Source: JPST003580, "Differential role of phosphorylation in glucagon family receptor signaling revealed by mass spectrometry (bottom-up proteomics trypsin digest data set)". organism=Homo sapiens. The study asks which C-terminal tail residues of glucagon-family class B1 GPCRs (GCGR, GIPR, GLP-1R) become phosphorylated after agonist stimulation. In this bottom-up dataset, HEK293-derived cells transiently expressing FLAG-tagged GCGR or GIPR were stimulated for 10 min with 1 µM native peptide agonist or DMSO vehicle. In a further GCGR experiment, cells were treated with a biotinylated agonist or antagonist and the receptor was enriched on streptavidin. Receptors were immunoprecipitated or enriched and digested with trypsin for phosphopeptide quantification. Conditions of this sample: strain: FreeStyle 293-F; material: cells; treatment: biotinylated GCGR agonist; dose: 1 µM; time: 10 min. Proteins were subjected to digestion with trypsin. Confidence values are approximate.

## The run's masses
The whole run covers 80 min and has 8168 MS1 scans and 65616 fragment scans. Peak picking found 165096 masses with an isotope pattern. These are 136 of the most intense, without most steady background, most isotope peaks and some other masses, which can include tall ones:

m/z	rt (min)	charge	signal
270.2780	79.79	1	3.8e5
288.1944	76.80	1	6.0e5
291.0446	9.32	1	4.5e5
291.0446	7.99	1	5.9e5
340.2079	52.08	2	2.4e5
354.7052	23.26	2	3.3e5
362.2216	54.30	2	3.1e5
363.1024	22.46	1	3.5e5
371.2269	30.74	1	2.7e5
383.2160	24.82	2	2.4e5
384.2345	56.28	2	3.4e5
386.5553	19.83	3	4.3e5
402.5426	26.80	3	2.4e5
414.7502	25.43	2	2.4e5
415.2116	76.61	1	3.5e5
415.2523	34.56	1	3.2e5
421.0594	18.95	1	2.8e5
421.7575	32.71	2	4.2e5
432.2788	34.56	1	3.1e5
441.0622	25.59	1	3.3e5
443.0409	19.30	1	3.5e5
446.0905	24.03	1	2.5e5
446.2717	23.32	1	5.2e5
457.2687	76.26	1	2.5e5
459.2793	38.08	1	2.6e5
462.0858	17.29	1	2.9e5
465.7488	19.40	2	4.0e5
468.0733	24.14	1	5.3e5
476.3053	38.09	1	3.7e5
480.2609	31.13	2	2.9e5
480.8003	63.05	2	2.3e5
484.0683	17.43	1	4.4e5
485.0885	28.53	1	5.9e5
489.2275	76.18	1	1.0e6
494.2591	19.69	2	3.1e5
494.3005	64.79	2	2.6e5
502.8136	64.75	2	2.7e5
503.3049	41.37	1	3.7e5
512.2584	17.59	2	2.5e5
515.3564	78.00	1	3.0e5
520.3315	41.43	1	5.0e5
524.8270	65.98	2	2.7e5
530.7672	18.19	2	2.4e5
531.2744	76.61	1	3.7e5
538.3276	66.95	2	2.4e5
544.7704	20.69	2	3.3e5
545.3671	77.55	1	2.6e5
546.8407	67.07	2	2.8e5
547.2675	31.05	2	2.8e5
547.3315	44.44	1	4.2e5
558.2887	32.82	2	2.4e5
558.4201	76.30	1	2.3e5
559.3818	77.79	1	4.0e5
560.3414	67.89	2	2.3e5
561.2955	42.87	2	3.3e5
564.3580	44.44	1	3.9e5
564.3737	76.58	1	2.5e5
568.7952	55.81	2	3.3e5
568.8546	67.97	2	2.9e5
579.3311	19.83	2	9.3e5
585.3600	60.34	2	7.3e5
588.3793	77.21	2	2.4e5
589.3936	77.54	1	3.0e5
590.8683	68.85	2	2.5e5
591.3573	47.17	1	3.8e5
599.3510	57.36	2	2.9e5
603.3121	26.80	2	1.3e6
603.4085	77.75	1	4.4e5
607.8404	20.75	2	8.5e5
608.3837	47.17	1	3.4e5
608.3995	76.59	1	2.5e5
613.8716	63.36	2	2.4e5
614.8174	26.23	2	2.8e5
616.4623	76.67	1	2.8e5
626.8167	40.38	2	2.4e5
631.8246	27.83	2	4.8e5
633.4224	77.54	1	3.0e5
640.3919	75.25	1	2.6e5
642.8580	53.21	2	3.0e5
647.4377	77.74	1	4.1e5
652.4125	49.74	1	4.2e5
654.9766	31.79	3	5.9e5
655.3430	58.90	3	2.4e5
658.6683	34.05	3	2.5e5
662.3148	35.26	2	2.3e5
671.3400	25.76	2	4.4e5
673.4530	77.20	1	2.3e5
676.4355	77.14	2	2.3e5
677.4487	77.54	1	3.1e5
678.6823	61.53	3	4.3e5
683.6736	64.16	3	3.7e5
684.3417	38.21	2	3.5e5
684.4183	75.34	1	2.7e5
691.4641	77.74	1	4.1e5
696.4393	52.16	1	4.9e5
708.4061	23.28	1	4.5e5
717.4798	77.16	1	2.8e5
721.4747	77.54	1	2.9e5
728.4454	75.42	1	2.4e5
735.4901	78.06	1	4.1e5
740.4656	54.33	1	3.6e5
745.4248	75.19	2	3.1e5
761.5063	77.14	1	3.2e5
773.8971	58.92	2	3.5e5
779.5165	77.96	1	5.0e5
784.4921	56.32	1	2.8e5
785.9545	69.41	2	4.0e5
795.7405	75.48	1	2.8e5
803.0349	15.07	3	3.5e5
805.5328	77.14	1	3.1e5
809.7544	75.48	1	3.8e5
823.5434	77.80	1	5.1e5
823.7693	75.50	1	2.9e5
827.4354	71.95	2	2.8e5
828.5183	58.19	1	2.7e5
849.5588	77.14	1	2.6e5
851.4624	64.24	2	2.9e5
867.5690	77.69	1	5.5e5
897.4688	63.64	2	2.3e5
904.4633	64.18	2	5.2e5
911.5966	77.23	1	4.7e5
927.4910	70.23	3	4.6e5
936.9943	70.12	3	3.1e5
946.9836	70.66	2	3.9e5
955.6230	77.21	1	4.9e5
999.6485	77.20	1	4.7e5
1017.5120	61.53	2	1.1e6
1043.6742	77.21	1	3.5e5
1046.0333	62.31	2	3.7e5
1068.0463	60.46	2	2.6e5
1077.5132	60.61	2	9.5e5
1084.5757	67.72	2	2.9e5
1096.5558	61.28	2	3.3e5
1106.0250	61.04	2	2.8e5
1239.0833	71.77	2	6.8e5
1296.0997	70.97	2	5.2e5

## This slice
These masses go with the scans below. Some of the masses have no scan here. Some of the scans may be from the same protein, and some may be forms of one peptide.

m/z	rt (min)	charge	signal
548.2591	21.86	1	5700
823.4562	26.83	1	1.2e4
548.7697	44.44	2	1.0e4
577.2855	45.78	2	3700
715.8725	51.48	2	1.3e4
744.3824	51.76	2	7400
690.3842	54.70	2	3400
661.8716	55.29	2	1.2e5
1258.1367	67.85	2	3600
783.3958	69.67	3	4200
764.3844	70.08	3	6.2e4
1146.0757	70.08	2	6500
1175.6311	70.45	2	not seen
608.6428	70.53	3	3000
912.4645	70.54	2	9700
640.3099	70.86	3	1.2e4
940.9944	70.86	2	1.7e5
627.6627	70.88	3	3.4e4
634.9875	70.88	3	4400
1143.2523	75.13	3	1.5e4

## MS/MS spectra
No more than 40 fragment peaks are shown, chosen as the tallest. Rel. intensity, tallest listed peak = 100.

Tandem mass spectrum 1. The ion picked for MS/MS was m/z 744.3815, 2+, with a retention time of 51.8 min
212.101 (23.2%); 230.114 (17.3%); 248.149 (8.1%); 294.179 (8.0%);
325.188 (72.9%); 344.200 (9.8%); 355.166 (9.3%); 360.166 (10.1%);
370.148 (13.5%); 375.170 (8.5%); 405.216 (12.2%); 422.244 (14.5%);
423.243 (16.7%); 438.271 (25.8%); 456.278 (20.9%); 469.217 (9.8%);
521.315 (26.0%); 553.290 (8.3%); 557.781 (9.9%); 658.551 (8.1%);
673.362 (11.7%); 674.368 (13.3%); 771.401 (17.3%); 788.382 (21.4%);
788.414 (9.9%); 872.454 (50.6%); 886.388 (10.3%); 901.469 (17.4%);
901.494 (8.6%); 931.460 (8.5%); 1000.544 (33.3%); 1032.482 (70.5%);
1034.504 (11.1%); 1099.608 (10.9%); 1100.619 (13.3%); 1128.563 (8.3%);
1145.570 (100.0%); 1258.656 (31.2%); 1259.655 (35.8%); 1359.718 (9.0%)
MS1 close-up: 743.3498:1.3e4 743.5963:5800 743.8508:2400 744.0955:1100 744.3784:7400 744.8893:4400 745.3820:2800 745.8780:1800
Annotation: 212.101 = b2-H2O; 230.114 = b2; 294.179 = y2; 325.188 = b3-H2O; 375.170 = int LC(+57.02)T; 405.216 = y3-NH3; 422.244 = y3; 438.271 = b4-H2O; 456.278 = b4; 521.315 = y4; 771.401 = y6; 872.454 = y7; 1032.482 = y8; 1145.570 = y9; 1258.656 = y10; 1259.655 = y10 13C; 1359.718 = y11
Match: (+57.02)-ATILC(+57.02)TSYVQFK - likely
From: Replication protein A 14 kDa subunit (RPA3, P35244), if the peptide is right

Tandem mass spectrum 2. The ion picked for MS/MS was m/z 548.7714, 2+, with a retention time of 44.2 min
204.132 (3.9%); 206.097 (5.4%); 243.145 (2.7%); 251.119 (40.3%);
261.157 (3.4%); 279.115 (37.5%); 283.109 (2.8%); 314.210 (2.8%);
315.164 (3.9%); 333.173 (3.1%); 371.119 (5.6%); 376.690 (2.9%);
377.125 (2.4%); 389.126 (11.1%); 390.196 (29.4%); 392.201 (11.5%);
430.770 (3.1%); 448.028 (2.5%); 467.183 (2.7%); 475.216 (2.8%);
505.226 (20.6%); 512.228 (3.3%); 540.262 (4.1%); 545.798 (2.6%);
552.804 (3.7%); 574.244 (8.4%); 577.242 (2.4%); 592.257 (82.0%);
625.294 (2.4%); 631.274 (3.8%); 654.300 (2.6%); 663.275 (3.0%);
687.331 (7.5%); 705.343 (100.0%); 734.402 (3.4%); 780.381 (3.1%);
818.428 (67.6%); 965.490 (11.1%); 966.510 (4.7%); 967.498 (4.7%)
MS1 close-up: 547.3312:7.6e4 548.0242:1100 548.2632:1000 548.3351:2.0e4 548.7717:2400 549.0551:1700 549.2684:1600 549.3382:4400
Annotation: 204.132 = y2; 251.119 = a2; 261.157 = int FI; 279.115 = b2; 315.164 = y3-H2O; 333.173 = y3; 390.196 = y4; 392.201 = b3; 505.226 = y5; 540.262 = parent-NH3 2+; 574.244 = y6-H2O; 592.257 = y6; 687.331 = y7-H2O; 705.343 = y7; 818.428 = y8; 965.490 = y9
Match: MFILSDGEGK - near certain
From: Replication protein A 14 kDa subunit (RPA3, P35244)

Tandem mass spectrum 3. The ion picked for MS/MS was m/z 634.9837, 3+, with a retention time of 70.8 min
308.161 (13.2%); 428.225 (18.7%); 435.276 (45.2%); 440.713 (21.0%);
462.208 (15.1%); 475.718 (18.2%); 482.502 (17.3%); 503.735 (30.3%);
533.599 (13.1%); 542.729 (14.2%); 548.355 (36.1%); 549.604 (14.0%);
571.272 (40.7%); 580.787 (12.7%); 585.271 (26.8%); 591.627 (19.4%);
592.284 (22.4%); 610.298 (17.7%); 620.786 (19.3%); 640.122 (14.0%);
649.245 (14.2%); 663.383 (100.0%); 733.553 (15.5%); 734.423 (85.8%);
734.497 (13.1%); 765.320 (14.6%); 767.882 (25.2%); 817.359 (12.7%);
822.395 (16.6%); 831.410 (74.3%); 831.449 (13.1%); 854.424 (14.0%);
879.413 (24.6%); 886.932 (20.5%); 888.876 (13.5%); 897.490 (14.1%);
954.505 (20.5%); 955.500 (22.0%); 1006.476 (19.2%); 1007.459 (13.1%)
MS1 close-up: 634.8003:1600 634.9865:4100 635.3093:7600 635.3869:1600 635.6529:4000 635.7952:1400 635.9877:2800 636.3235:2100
Annotation: 435.276 = y3; 548.355 = y4; 663.383 = y5; 734.423 = y6; 822.395 = y15-H2O 2+; 831.410 = y15 2+; 886.932 = y16-NH3 2+; 897.490 = y7; 954.505 = y8; 1006.476 = b10
Match: IQEGVESLAGYADIFLR, carrying a sodium ion in place of a proton (+21.982 Da) at an undetermined site - toss-up
From: Propionyl-CoA carboxylase beta chain, mitochondrial (PCCB, P05166), if the peptide is right

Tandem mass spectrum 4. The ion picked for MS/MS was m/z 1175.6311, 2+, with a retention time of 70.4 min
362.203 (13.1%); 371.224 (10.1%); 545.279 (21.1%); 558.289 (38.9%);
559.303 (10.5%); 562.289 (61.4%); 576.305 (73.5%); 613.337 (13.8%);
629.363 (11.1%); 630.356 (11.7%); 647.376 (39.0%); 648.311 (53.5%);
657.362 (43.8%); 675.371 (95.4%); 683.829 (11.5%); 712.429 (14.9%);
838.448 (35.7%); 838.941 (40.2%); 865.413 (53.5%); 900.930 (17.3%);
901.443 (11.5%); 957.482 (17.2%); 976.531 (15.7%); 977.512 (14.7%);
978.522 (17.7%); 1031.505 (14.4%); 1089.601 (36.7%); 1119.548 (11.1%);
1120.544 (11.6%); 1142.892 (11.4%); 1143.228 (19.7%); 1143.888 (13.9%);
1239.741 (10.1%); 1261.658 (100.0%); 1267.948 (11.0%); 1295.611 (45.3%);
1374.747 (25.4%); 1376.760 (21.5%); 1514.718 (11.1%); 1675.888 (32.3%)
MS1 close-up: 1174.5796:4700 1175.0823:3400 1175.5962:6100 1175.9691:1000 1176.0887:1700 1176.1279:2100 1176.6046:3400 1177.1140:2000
Annotation: 558.289 = b5-H2O; 576.305 = b5; 647.376 = a6; 657.362 = b6-H2O; 675.371 = b6; 838.448 = y16 2+; 1089.601 = b10; 1261.658 = y12; 1374.747 = y13; 1675.888 = y16
Match: ITFVDVPGFLPGTAQEYGGIIR - toss-up
From: Propionyl-CoA carboxylase beta chain, mitochondrial (PCCB, P05166), if the peptide is right

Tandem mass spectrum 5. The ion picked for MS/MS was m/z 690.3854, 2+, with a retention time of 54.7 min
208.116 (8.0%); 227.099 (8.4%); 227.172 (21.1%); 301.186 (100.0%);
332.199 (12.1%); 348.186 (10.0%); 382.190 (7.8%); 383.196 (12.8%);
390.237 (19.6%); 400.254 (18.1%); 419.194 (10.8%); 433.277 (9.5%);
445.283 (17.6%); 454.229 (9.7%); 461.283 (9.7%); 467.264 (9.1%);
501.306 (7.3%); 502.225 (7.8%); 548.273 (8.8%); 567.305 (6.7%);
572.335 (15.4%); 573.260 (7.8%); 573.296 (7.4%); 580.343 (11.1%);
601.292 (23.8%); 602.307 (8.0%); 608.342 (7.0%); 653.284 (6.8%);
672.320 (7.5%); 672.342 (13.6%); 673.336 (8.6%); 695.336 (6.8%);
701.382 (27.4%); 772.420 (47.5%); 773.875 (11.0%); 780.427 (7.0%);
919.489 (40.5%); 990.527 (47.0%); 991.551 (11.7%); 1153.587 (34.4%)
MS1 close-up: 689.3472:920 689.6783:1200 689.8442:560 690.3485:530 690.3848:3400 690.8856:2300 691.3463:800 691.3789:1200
Annotation: none
Match: no peptide assigned

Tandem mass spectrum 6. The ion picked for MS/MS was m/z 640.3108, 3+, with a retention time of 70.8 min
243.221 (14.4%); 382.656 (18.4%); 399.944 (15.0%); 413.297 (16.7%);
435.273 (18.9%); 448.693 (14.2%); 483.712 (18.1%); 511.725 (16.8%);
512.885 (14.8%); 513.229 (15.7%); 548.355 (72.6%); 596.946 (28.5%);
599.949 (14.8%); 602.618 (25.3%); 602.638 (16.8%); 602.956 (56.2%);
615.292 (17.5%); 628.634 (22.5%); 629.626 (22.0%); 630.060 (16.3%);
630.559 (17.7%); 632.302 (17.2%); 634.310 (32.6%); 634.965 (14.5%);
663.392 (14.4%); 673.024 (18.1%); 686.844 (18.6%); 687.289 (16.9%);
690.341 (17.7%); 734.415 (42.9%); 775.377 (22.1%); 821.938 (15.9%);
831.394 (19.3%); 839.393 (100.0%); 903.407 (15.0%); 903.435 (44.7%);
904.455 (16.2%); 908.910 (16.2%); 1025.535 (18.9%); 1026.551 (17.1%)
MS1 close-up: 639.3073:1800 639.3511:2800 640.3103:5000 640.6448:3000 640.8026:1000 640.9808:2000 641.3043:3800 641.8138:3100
Annotation: 435.273 = y3; 548.355 = y4; 602.618 = y16 3+; 634.310 = parent-H2O 3+; 663.392 = y5; 734.415 = y6; 839.393 = y15 2+; 903.435 = y16 2+; 1025.535 = y9
Match: IQEGVESLAGYADIFLR, carrying a calcium ion in place of two protons (+37.947 Da) at an undetermined site - toss-up
From: Propionyl-CoA carboxylase beta chain, mitochondrial (PCCB, P05166), if the peptide is right

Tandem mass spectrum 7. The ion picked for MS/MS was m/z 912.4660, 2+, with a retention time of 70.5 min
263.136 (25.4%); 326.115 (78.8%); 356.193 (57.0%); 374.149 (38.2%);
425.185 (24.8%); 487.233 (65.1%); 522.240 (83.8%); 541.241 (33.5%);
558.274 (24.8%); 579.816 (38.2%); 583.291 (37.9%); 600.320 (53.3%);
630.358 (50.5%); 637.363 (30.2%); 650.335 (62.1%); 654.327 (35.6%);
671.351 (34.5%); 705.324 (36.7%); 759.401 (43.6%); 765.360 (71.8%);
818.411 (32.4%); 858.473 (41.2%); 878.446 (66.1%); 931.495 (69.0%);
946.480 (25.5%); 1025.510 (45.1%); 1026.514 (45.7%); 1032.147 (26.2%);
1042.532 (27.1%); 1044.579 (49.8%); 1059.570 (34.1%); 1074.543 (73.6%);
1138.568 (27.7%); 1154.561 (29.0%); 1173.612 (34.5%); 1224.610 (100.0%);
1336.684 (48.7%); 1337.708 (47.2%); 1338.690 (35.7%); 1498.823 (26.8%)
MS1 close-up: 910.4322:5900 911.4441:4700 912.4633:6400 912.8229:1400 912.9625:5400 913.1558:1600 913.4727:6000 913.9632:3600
Annotation: 326.115 = y2; 356.193 = b4; 374.149 = int NAGM; 425.185 = y3; 487.233 = b5; 522.240 = y4; 583.291 = b6-NH3; 600.320 = b6; 650.335 = y5; 654.327 = b7-NH3; 671.351 = b7; 765.360 = y6; 878.446 = y7; 946.480 = b9; 1025.510 = y8; 1026.514 = y8 13C; 1042.532 = b10-NH3; 1059.570 = b10; 1224.610 = y10; 1337.708 = y11; 1498.823 = b14
Match: INAGMLAQFIDKPVC(+57.02)F - near certain
From: Replication protein A 14 kDa subunit (RPA3, P35244)

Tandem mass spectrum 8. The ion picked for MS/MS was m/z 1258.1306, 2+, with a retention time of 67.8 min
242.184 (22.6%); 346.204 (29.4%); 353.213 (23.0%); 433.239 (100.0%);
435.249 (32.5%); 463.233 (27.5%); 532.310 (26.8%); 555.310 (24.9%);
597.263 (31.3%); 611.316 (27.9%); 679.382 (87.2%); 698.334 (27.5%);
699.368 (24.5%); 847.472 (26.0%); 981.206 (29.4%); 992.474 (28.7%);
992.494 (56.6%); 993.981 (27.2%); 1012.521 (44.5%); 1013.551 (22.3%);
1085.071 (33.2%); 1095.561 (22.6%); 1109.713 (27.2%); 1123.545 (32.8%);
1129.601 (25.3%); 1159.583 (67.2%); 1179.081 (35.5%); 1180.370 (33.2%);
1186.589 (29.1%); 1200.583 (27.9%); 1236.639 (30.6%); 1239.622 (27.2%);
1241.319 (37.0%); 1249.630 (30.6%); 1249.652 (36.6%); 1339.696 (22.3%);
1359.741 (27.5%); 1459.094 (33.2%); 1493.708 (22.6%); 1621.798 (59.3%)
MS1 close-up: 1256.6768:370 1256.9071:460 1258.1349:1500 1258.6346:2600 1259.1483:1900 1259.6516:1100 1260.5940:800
Annotation: 242.184 = a2; 346.204 = y3; 433.239 = b3; 532.310 = b4; 611.316 = y6; 679.382 = b5; 992.474 = y19 2+; 1012.521 = y11; 1123.545 = y21 2+; 1159.583 = y12; 1239.622 = b10-H2O; 1249.630 = parent-NH3 2+; 1621.798 = y16
Match: (+57.02)-LVYVFSQDFTVFGGSLSGAHAQK - toss-up
From: Propionyl-CoA carboxylase beta chain, mitochondrial (PCCB, P05166), if the peptide is right

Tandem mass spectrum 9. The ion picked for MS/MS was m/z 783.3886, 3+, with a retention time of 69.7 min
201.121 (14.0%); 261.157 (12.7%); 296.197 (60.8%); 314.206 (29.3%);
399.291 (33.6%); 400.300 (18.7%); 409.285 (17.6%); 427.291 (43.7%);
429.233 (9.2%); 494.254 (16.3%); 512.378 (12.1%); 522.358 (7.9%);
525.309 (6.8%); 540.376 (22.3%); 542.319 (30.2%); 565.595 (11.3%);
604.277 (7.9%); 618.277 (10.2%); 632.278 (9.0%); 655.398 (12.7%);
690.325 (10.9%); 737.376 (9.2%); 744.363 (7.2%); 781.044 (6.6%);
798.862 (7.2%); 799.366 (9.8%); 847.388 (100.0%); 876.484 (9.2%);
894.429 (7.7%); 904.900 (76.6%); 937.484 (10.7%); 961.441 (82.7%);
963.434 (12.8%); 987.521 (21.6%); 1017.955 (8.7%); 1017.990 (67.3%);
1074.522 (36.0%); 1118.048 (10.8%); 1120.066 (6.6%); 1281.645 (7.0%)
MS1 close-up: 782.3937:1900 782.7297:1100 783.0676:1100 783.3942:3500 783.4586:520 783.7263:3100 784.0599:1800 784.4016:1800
Annotation: 201.121 = b2; 296.197 = b3-H2O; 314.206 = b3; 409.285 = b4-H2O; 427.291 = b4; 512.378 = a5; 522.358 = b5-H2O; 540.376 = b5; 655.398 = b6; 798.862 = y13 2+; 799.366 = y13 2+ 13C; 847.388 = y14 2+; 904.900 = y15 2+; 961.441 = y16 2+; 1017.990 = y17 2+; 1074.522 = y18 2+; 1118.048 = y19 2+
Match: ISLLLDPGSFVESDMFVEH(+57.02)R - long shot or ISLLLDPGSFVESDM(+57.02)FVEHR - long shot
From: Propionyl-CoA carboxylase beta chain, mitochondrial (PCCB, P05166), if the peptide is right

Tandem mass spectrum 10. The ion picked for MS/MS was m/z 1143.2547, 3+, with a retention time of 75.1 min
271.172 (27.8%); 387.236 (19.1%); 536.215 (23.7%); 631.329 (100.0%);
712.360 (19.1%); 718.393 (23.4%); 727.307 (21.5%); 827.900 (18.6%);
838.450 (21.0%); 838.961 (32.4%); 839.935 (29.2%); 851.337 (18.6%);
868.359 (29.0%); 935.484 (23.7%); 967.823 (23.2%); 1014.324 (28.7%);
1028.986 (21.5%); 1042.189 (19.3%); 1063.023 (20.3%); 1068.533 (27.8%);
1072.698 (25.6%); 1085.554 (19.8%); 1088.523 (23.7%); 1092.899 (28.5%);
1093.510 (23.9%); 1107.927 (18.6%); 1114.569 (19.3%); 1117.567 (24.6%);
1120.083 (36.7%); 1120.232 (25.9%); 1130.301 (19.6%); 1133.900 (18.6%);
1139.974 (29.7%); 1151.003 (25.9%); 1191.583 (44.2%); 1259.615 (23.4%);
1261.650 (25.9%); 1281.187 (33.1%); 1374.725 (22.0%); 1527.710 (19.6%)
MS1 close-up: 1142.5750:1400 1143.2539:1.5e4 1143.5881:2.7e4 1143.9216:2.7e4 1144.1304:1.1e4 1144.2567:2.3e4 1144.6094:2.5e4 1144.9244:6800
Annotation: 271.172 = y2-NH3; 631.329 = y12 2+; 838.450 = y16 2+; 851.337 = b7-NH3; 868.359 = b7; 935.484 = y8; 1191.583 = b10; 1261.650 = y12; 1374.725 = y13
Match: FC(+57.02)DAFNIPLITFVDVPGFLPGTAQEYGGIIR - toss-up
From: Propionyl-CoA carboxylase beta chain, mitochondrial (PCCB, P05166), if the peptide is right

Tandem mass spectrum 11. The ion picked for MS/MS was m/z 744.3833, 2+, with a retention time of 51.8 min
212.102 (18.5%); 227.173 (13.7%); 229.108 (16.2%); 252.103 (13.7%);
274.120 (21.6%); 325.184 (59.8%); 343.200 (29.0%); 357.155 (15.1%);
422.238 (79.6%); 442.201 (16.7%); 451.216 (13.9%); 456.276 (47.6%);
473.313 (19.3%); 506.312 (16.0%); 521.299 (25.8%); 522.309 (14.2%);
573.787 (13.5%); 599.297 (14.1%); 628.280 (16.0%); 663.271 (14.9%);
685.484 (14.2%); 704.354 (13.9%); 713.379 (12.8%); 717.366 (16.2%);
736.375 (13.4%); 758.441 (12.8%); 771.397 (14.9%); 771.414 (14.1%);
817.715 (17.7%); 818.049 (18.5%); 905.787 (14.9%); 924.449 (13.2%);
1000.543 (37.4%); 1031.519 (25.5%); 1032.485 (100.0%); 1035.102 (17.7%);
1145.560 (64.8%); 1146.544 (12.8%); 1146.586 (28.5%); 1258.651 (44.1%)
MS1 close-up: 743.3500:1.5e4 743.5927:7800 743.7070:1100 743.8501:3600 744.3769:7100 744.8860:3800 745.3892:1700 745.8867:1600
Annotation: 212.102 = b2-H2O; 227.173 = int IL; 274.120 = int LC(+57.02); 325.184 = b3-H2O; 343.200 = b3; 422.238 = y3; 451.216 = int TSYV; 456.276 = b4; 521.299 = y4; 717.366 = b6; 771.397 = y6; 1032.485 = y8; 1145.560 = y9; 1258.651 = y10
Match: (+57.02)-ATILC(+57.02)TSYVQFK - likely
From: Replication protein A 14 kDa subunit (RPA3, P35244), if the peptide is right

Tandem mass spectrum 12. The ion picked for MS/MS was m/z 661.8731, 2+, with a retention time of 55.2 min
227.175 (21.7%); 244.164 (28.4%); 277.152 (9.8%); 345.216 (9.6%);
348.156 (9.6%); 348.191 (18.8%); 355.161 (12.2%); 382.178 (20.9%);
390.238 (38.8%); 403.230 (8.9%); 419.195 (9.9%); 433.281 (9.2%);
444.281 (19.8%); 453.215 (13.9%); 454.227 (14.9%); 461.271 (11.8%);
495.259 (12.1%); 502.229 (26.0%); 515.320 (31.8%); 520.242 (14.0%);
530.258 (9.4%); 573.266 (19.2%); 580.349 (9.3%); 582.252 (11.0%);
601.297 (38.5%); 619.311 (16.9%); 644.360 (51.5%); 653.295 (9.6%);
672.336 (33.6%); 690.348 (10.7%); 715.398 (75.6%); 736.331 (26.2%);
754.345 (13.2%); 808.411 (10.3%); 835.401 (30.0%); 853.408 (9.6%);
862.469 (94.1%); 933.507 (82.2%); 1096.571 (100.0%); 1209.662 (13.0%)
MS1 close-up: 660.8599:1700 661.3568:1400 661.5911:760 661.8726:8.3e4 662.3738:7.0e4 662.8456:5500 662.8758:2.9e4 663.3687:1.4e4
Annotation: 227.175 = b2; 244.164 = y2; 277.152 = int LY; 348.156 = int FAE; 348.191 = int LYA; 382.178 = int YAF; 390.238 = b3; 419.195 = int AFAE; 433.281 = a4; 444.281 = y4; 453.215 = int YAFA; 461.271 = b4; 495.259 = int LYAF; 515.320 = y5; 644.360 = y6; 715.398 = y7; 808.411 = b7; 862.469 = y8; 933.507 = y9; 1096.571 = y10; 1209.662 = y11
Match: LLYAFAEATVPK - near certain
From: Propionyl-CoA carboxylase beta chain, mitochondrial (PCCB, P05166)

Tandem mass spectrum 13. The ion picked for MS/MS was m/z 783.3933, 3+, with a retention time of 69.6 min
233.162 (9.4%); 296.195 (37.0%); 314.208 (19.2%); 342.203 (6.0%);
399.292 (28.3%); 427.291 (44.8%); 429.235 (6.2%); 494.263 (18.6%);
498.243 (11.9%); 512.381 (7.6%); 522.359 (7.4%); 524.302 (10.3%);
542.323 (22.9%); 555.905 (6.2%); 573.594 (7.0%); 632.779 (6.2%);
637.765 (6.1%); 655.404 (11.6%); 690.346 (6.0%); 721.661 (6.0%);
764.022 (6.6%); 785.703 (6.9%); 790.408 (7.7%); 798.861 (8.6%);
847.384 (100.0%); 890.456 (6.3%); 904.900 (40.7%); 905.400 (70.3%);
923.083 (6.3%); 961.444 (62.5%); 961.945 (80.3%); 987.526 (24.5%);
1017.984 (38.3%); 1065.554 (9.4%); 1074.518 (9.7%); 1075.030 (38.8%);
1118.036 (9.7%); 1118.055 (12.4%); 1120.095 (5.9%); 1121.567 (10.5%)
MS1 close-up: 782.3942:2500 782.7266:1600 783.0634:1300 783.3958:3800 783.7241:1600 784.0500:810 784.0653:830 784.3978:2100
Annotation: 296.195 = b3-H2O; 314.208 = b3; 342.203 = int LLD; 427.291 = b4; 498.243 = y3; 522.359 = b5-H2O; 655.404 = b6; 798.861 = y13 2+; 847.384 = y14 2+; 904.900 = y15 2+; 905.400 = y15 2+ 13C; 961.444 = y16 2+; 961.945 = y16 2+ 13C; 1017.984 = y17 2+; 1074.518 = y18 2+; 1118.036 = y19 2+
Match: ISLLLDPGSFVESDMFVEH(+57.02)R - long shot or ISLLLDPGSFVESDMFVE(+57.02)HR - long shot
From: Propionyl-CoA carboxylase beta chain, mitochondrial (PCCB, P05166), if the peptide is right

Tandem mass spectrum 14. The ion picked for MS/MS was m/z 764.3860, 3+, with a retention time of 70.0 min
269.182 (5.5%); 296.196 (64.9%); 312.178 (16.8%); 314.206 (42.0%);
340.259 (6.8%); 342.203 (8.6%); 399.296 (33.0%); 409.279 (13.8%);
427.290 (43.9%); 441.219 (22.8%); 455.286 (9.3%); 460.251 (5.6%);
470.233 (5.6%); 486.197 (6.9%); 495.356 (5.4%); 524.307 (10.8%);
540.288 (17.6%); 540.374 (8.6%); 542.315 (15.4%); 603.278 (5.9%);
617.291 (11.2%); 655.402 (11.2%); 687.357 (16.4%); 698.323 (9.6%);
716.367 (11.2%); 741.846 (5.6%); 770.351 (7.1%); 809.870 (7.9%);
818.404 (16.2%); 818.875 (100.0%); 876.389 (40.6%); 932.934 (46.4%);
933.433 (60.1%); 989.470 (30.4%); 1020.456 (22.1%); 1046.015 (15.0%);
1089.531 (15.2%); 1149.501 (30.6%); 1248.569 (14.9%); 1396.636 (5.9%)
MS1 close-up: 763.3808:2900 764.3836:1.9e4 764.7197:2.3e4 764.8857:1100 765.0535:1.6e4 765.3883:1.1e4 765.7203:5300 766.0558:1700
Annotation: 296.196 = b3-H2O; 312.178 = y2; 314.206 = b3; 340.259 = int LLL; 342.203 = int LLD; 399.296 = a4; 409.279 = b4-H2O; 427.290 = b4; 441.219 = y3; 455.286 = int LLLD; 540.288 = y4; 540.374 = b5; 617.291 = int PGSFVE; 655.402 = b6; 687.357 = y5; 698.323 = y11 2+; 741.846 = y12 2+; 770.351 = y13 2+; 809.870 = y14-H2O 2+; 818.404 = y6; 818.875 = y14 2+; 876.389 = y15 2+; 932.934 = y16 2+; 933.433 = y7; 989.470 = y17 2+; 1020.456 = y8; 1046.015 = y18 2+; 1089.531 = y19 2+; 1149.501 = y9; 1248.569 = y10
Match: ISLLLDPGSFVESDMFVEHR - near certain
From: Propionyl-CoA carboxylase beta chain, mitochondrial (PCCB, P05166)

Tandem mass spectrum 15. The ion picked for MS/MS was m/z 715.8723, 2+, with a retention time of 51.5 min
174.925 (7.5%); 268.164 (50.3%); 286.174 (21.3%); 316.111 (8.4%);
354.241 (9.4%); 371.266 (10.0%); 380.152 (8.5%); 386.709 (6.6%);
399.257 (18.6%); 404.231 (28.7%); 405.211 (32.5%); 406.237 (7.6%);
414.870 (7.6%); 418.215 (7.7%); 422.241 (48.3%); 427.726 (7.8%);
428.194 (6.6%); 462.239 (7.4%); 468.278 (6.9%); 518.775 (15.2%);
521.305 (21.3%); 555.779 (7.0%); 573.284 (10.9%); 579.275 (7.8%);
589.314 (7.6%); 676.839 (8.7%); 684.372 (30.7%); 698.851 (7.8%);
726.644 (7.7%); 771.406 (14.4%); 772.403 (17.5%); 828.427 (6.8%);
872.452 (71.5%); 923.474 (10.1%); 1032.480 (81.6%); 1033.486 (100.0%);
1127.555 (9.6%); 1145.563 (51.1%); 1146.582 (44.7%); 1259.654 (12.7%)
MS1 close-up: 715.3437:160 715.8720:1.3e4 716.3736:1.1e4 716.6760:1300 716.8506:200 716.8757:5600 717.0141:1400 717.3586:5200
Annotation: 268.164 = b3-H2O; 286.174 = b3; 371.266 = a4; 399.257 = b4; 404.231 = y3-H2O; 405.211 = y3-NH3; 422.241 = y3; 427.726 = y7-H2O 2+; 521.305 = y4; 573.284 = y9 2+; 684.372 = y5; 771.406 = y6; 872.452 = y7; 1032.480 = y8; 1033.486 = y8 13C; 1127.555 = y9-H2O; 1145.563 = y9
Match: ATILC(+57.02)TSYVQFK - near certain
From: Replication protein A 14 kDa subunit (RPA3, P35244)

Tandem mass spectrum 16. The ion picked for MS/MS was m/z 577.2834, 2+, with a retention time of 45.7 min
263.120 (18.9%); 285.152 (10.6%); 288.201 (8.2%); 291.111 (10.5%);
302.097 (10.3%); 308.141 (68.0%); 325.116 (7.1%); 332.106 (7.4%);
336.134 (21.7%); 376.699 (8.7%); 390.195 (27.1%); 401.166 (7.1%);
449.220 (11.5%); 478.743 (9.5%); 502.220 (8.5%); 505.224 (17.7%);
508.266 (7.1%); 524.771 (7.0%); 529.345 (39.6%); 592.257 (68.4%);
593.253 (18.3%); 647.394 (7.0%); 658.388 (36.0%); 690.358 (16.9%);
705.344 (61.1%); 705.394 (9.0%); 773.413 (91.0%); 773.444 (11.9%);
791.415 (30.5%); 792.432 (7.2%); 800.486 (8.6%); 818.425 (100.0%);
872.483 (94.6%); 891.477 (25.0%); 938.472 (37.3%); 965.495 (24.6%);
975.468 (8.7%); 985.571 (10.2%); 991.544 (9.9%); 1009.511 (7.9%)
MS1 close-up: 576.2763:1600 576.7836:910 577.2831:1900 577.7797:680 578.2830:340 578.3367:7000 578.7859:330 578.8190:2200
Relative to scan 2, the neutral mass is about 57.02 Da heavier. Recurring here: that scan's y4, y5, y6, y7, y8 and y9. Moved by the same mass: scan 2's b2 to 336.134, b3 to 449.220.
Annotation: 302.097 = int DGE; 308.141 = a2; 336.134 = b2; 390.195 = y4; 449.220 = b3; 505.224 = y5; 592.257 = y6; 705.344 = y7; 818.425 = y8; 965.495 = y9
Match: (+57.02)-MFILSDGEGK - likely or M(+57.02)FILSDGEGK - long shot
From: Replication protein A 14 kDa subunit (RPA3, P35244)

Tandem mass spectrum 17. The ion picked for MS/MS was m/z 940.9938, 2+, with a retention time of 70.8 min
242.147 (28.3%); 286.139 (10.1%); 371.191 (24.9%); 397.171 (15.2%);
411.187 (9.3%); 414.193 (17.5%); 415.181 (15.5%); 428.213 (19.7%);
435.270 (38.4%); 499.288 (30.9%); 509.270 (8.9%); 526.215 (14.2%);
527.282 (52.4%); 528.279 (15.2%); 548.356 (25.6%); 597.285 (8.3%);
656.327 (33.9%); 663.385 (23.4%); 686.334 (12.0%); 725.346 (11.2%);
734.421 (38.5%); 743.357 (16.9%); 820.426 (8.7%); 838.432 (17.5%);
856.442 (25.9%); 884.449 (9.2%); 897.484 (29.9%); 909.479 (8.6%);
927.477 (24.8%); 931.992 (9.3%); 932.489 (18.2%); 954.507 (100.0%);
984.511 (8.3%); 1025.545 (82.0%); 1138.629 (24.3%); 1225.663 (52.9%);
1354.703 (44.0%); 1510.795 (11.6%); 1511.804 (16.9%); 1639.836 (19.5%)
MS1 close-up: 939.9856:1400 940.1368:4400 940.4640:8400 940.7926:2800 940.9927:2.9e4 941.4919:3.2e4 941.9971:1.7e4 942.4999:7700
Annotation: 242.147 = b2; 286.139 = int EGV; 371.191 = b3; 411.187 = b4-NH3; 415.181 = int EGVE; 428.213 = b4; 435.270 = y3; 499.288 = a5; 509.270 = b5-H2O; 527.282 = b5; 548.356 = y4; 656.327 = b6; 663.385 = y5; 725.346 = b7-H2O; 734.421 = y6; 743.357 = b7; 820.426 = y15 2+; 838.432 = b8-H2O; 856.442 = b8; 884.449 = y16 2+; 897.484 = y7; 909.479 = b9-H2O; 927.477 = b9; 931.992 = parent-H2O 2+; 932.489 = parent-NH3 2+; 954.507 = y8; 984.511 = b10; 1025.545 = y9; 1138.629 = y10; 1225.663 = y11; 1354.703 = y12; 1510.795 = y14; 1511.804 = y14 13C; 1639.836 = y15
Match: IQEGVESLAGYADIFLR - near certain
From: Propionyl-CoA carboxylase beta chain, mitochondrial (PCCB, P05166)

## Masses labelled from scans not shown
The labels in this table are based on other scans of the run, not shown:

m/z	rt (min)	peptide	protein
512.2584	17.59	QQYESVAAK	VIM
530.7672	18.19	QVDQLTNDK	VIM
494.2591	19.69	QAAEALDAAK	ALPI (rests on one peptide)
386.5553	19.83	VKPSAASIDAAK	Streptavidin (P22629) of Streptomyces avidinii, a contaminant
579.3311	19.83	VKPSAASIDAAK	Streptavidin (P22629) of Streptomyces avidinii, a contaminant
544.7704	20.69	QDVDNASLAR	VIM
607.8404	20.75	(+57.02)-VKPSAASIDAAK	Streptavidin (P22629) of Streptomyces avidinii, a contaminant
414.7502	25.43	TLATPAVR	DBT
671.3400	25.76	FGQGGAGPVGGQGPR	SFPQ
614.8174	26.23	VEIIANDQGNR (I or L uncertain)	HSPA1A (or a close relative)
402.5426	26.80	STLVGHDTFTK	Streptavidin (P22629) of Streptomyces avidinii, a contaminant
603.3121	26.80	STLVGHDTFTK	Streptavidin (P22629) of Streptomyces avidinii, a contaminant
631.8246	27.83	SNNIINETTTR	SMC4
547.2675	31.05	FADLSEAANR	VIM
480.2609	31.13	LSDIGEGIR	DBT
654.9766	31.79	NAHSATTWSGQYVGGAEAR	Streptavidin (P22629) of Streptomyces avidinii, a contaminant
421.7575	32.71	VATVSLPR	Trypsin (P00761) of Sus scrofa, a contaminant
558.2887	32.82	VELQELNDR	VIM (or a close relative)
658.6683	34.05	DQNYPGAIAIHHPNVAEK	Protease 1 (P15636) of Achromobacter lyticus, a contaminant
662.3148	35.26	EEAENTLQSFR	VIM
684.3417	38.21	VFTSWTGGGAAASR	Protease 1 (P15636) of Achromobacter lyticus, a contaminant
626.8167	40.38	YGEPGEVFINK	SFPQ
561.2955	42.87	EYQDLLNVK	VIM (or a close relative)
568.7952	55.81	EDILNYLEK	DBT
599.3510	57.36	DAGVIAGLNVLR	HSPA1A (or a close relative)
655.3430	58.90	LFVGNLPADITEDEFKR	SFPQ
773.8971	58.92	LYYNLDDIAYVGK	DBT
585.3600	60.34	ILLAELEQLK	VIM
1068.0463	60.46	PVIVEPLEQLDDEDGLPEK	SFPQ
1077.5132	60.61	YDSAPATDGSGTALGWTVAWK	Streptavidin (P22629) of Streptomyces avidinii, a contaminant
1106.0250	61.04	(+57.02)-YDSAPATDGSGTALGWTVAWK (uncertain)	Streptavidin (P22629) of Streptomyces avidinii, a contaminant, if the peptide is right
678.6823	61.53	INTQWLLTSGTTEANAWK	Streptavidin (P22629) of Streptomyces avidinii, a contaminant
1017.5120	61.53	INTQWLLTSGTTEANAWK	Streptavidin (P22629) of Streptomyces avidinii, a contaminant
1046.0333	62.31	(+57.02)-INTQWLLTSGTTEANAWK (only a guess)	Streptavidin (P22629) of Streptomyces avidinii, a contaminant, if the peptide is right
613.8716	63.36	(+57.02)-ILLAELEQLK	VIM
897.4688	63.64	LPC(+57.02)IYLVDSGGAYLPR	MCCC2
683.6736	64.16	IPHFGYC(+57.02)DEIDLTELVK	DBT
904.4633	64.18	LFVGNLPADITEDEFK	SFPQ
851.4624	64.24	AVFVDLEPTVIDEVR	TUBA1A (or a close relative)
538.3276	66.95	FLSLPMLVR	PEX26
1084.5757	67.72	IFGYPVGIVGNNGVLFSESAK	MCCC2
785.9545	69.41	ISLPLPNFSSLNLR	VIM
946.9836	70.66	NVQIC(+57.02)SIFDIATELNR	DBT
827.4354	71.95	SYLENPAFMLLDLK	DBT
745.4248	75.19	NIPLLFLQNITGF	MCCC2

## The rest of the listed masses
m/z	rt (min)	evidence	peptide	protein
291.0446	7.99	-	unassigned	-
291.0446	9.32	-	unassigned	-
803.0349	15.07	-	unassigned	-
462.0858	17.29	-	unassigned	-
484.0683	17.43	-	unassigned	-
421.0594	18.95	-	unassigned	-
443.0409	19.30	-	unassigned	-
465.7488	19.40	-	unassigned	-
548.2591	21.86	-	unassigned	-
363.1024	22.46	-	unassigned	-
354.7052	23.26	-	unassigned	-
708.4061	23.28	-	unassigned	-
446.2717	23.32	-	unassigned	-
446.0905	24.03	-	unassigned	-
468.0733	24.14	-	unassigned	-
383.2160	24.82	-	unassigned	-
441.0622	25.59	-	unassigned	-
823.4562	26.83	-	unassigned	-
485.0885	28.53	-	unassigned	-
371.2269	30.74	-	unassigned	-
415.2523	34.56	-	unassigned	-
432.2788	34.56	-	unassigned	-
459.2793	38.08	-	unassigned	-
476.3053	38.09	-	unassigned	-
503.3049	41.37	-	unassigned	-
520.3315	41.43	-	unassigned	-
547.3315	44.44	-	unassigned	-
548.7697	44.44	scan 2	MFILSDGEGK	RPA3
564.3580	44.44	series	probably a PEG-type polymer or detergent, one of a series 44.026 Da apart in neutral mass	-
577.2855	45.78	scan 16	(+57.02)-MFILSDGEGK (site uncertain)	RPA3
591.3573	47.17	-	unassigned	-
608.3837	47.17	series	probably a PEG-type polymer or detergent, one of a series 44.026 Da apart in neutral mass	-
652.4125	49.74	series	probably a PEG-type polymer or detergent, one of a series 44.026 Da apart in neutral mass	-
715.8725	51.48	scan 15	ATILC(+57.02)TSYVQFK	RPA3
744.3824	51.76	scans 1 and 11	(+57.02)-ATILC(+57.02)TSYVQFK (uncertain)	RPA3, if the peptide is right
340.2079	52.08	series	probably a PEG-type polymer or detergent, one of a series 44.026 Da apart in neutral mass	-
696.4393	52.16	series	probably a PEG-type polymer or detergent, one of a series 44.026 Da apart in neutral mass	-
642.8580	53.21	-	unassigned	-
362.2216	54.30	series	probably a PEG-type polymer or detergent, one of a series 44.026 Da apart in neutral mass	-
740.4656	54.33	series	probably a PEG-type polymer or detergent, one of a series 44.026 Da apart in neutral mass	-
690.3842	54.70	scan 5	unassigned	-
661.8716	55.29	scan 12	LLYAFAEATVPK	PCCB
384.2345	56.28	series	probably a PEG-type polymer or detergent, one of a series 44.026 Da apart in neutral mass	-
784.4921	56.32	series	probably a PEG-type polymer or detergent, one of a series 44.026 Da apart in neutral mass	-
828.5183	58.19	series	probably a PEG-type polymer or detergent, one of a series 44.026 Da apart in neutral mass	-
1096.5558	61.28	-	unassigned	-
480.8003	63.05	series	probably a PEG-type polymer or detergent, one of a series 44.026 Da apart in neutral mass	-
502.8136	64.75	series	probably a PEG-type polymer or detergent, one of a series 44.026 Da apart in neutral mass	-
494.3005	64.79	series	probably a PEG-type polymer or detergent, one of a series 44.026 Da apart in neutral mass	-
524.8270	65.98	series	probably a PEG-type polymer or detergent, one of a series 44.026 Da apart in neutral mass	-
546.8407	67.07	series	probably a PEG-type polymer or detergent, one of a series 44.026 Da apart in neutral mass	-
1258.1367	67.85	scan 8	(+57.02)-LVYVFSQDFTVFGGSLSGAHAQK (only a guess)	PCCB, if the peptide is right
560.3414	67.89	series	probably a PEG-type polymer or detergent, one of a series 44.026 Da apart in neutral mass	-
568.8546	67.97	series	probably a PEG-type polymer or detergent, one of a series 44.026 Da apart in neutral mass	-
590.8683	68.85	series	probably a PEG-type polymer or detergent, one of a series 44.026 Da apart in neutral mass	-
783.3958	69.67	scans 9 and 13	ISLLLDPGSFVESDMFVEH(+57.02)R (only a guess)	PCCB, if the peptide is right
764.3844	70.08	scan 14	ISLLLDPGSFVESDMFVEHR	PCCB
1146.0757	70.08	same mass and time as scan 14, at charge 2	ISLLLDPGSFVESDMFVEHR	PCCB
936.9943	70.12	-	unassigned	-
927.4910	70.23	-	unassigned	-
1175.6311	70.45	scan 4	ITFVDVPGFLPGTAQEYGGIIR (uncertain)	PCCB, if the peptide is right
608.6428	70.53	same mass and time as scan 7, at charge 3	INAGMLAQFIDKPVC(+57.02)F	RPA3
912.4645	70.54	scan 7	INAGMLAQFIDKPVC(+57.02)F	RPA3
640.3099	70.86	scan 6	IQEGVESLAGYADIFLR plus a calcium ion in place of two protons (+37.947 Da), site not determined (only a guess)	PCCB, if the peptide is right
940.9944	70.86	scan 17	IQEGVESLAGYADIFLR	PCCB
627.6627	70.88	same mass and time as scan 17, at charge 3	IQEGVESLAGYADIFLR	PCCB
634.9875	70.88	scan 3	IQEGVESLAGYADIFLR + a sodium ion in place of a proton (+21.982 Da) (site open) (only a guess)	PCCB, if the peptide is right
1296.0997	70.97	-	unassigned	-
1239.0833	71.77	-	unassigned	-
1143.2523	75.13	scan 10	FC(+57.02)DAFNIPLITFVDVPGFLPGTAQEYGGIIR (uncertain)	PCCB, if the peptide is right
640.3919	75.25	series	probably a PEG-type polymer or detergent, one of a series 44.026 Da apart in neutral mass	-
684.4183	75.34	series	probably a PEG-type polymer or detergent, one of a series 44.026 Da apart in neutral mass	-
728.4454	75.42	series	probably a PEG-type polymer or detergent, one of a series 44.026 Da apart in neutral mass	-
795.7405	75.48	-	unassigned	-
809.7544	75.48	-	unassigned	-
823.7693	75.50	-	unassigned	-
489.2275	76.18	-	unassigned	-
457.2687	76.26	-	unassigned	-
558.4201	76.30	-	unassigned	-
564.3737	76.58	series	probably a PEG-type polymer or detergent, one of a series 44.026 Da apart in neutral mass	-
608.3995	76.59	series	probably a PEG-type polymer or detergent, one of a series 44.026 Da apart in neutral mass	-
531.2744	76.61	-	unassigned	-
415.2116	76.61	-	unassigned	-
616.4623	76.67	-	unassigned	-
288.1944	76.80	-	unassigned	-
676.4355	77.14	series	probably a PEG-type polymer or detergent, one of a series 44.026 Da apart in neutral mass	-
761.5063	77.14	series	probably a PEG-type polymer or detergent, one of a series 44.026 Da apart in neutral mass	-
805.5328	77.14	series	probably a PEG-type polymer or detergent, one of a series 44.026 Da apart in neutral mass	-
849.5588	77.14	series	probably a PEG-type polymer or detergent, one of a series 44.026 Da apart in neutral mass	-
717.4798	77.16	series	probably a PEG-type polymer or detergent, one of a series 44.026 Da apart in neutral mass	-
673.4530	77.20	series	probably a PEG-type polymer or detergent, one of a series 44.026 Da apart in neutral mass	-
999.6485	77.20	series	probably a PEG-type polymer or detergent, one of a series 44.026 Da apart in neutral mass	-
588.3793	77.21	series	probably a PEG-type polymer or detergent, one of a series 44.026 Da apart in neutral mass	-
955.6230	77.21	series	probably a PEG-type polymer or detergent, one of a series 44.026 Da apart in neutral mass	-
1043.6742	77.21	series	probably a PEG-type polymer or detergent, one of a series 44.026 Da apart in neutral mass	-
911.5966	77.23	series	probably a PEG-type polymer or detergent, one of a series 44.026 Da apart in neutral mass	-
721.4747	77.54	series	probably a PEG-type polymer or detergent, one of a series 44.026 Da apart in neutral mass	-
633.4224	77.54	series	probably a PEG-type polymer or detergent, one of a series 44.026 Da apart in neutral mass	-
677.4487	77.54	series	probably a PEG-type polymer or detergent, one of a series 44.026 Da apart in neutral mass	-
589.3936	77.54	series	probably a PEG-type polymer or detergent, one of a series 44.026 Da apart in neutral mass	-
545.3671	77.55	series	probably a PEG-type polymer or detergent, one of a series 44.026 Da apart in neutral mass	-
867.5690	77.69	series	probably a PEG-type polymer or detergent, one of a series 44.026 Da apart in neutral mass	-
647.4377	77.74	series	probably a PEG-type polymer or detergent, one of a series 44.026 Da apart in neutral mass	-
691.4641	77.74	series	probably a PEG-type polymer or detergent, one of a series 44.026 Da apart in neutral mass	-
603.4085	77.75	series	probably a PEG-type polymer or detergent, one of a series 44.026 Da apart in neutral mass	-
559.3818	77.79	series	probably a PEG-type polymer or detergent, one of a series 44.026 Da apart in neutral mass	-
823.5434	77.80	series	probably a PEG-type polymer or detergent, one of a series 44.026 Da apart in neutral mass	-
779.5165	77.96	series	probably a PEG-type polymer or detergent, one of a series 44.026 Da apart in neutral mass	-
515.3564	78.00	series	probably a PEG-type polymer or detergent, one of a series 44.026 Da apart in neutral mass	-
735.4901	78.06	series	probably a PEG-type polymer or detergent, one of a series 44.026 Da apart in neutral mass	-
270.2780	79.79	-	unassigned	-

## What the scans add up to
- Scans 2, 7, 15 and 16: 3 peptides of Replication protein A 14 kDa subunit (RPA3, P35244). These scans cover residues 12-27, 40-49 and 77-88 of its 121 residues. Scans 1 and 11 may belong here too.
- Scans 12, 14 and 17: 3 peptides of Propionyl-CoA carboxylase beta chain, mitochondrial (PCCB, P05166). These scans cover residues 70-89, 166-182 and 415-426 of its 539 residues. Scans 3, 4, 6, 8, 9, 10 and 13 may belong here too.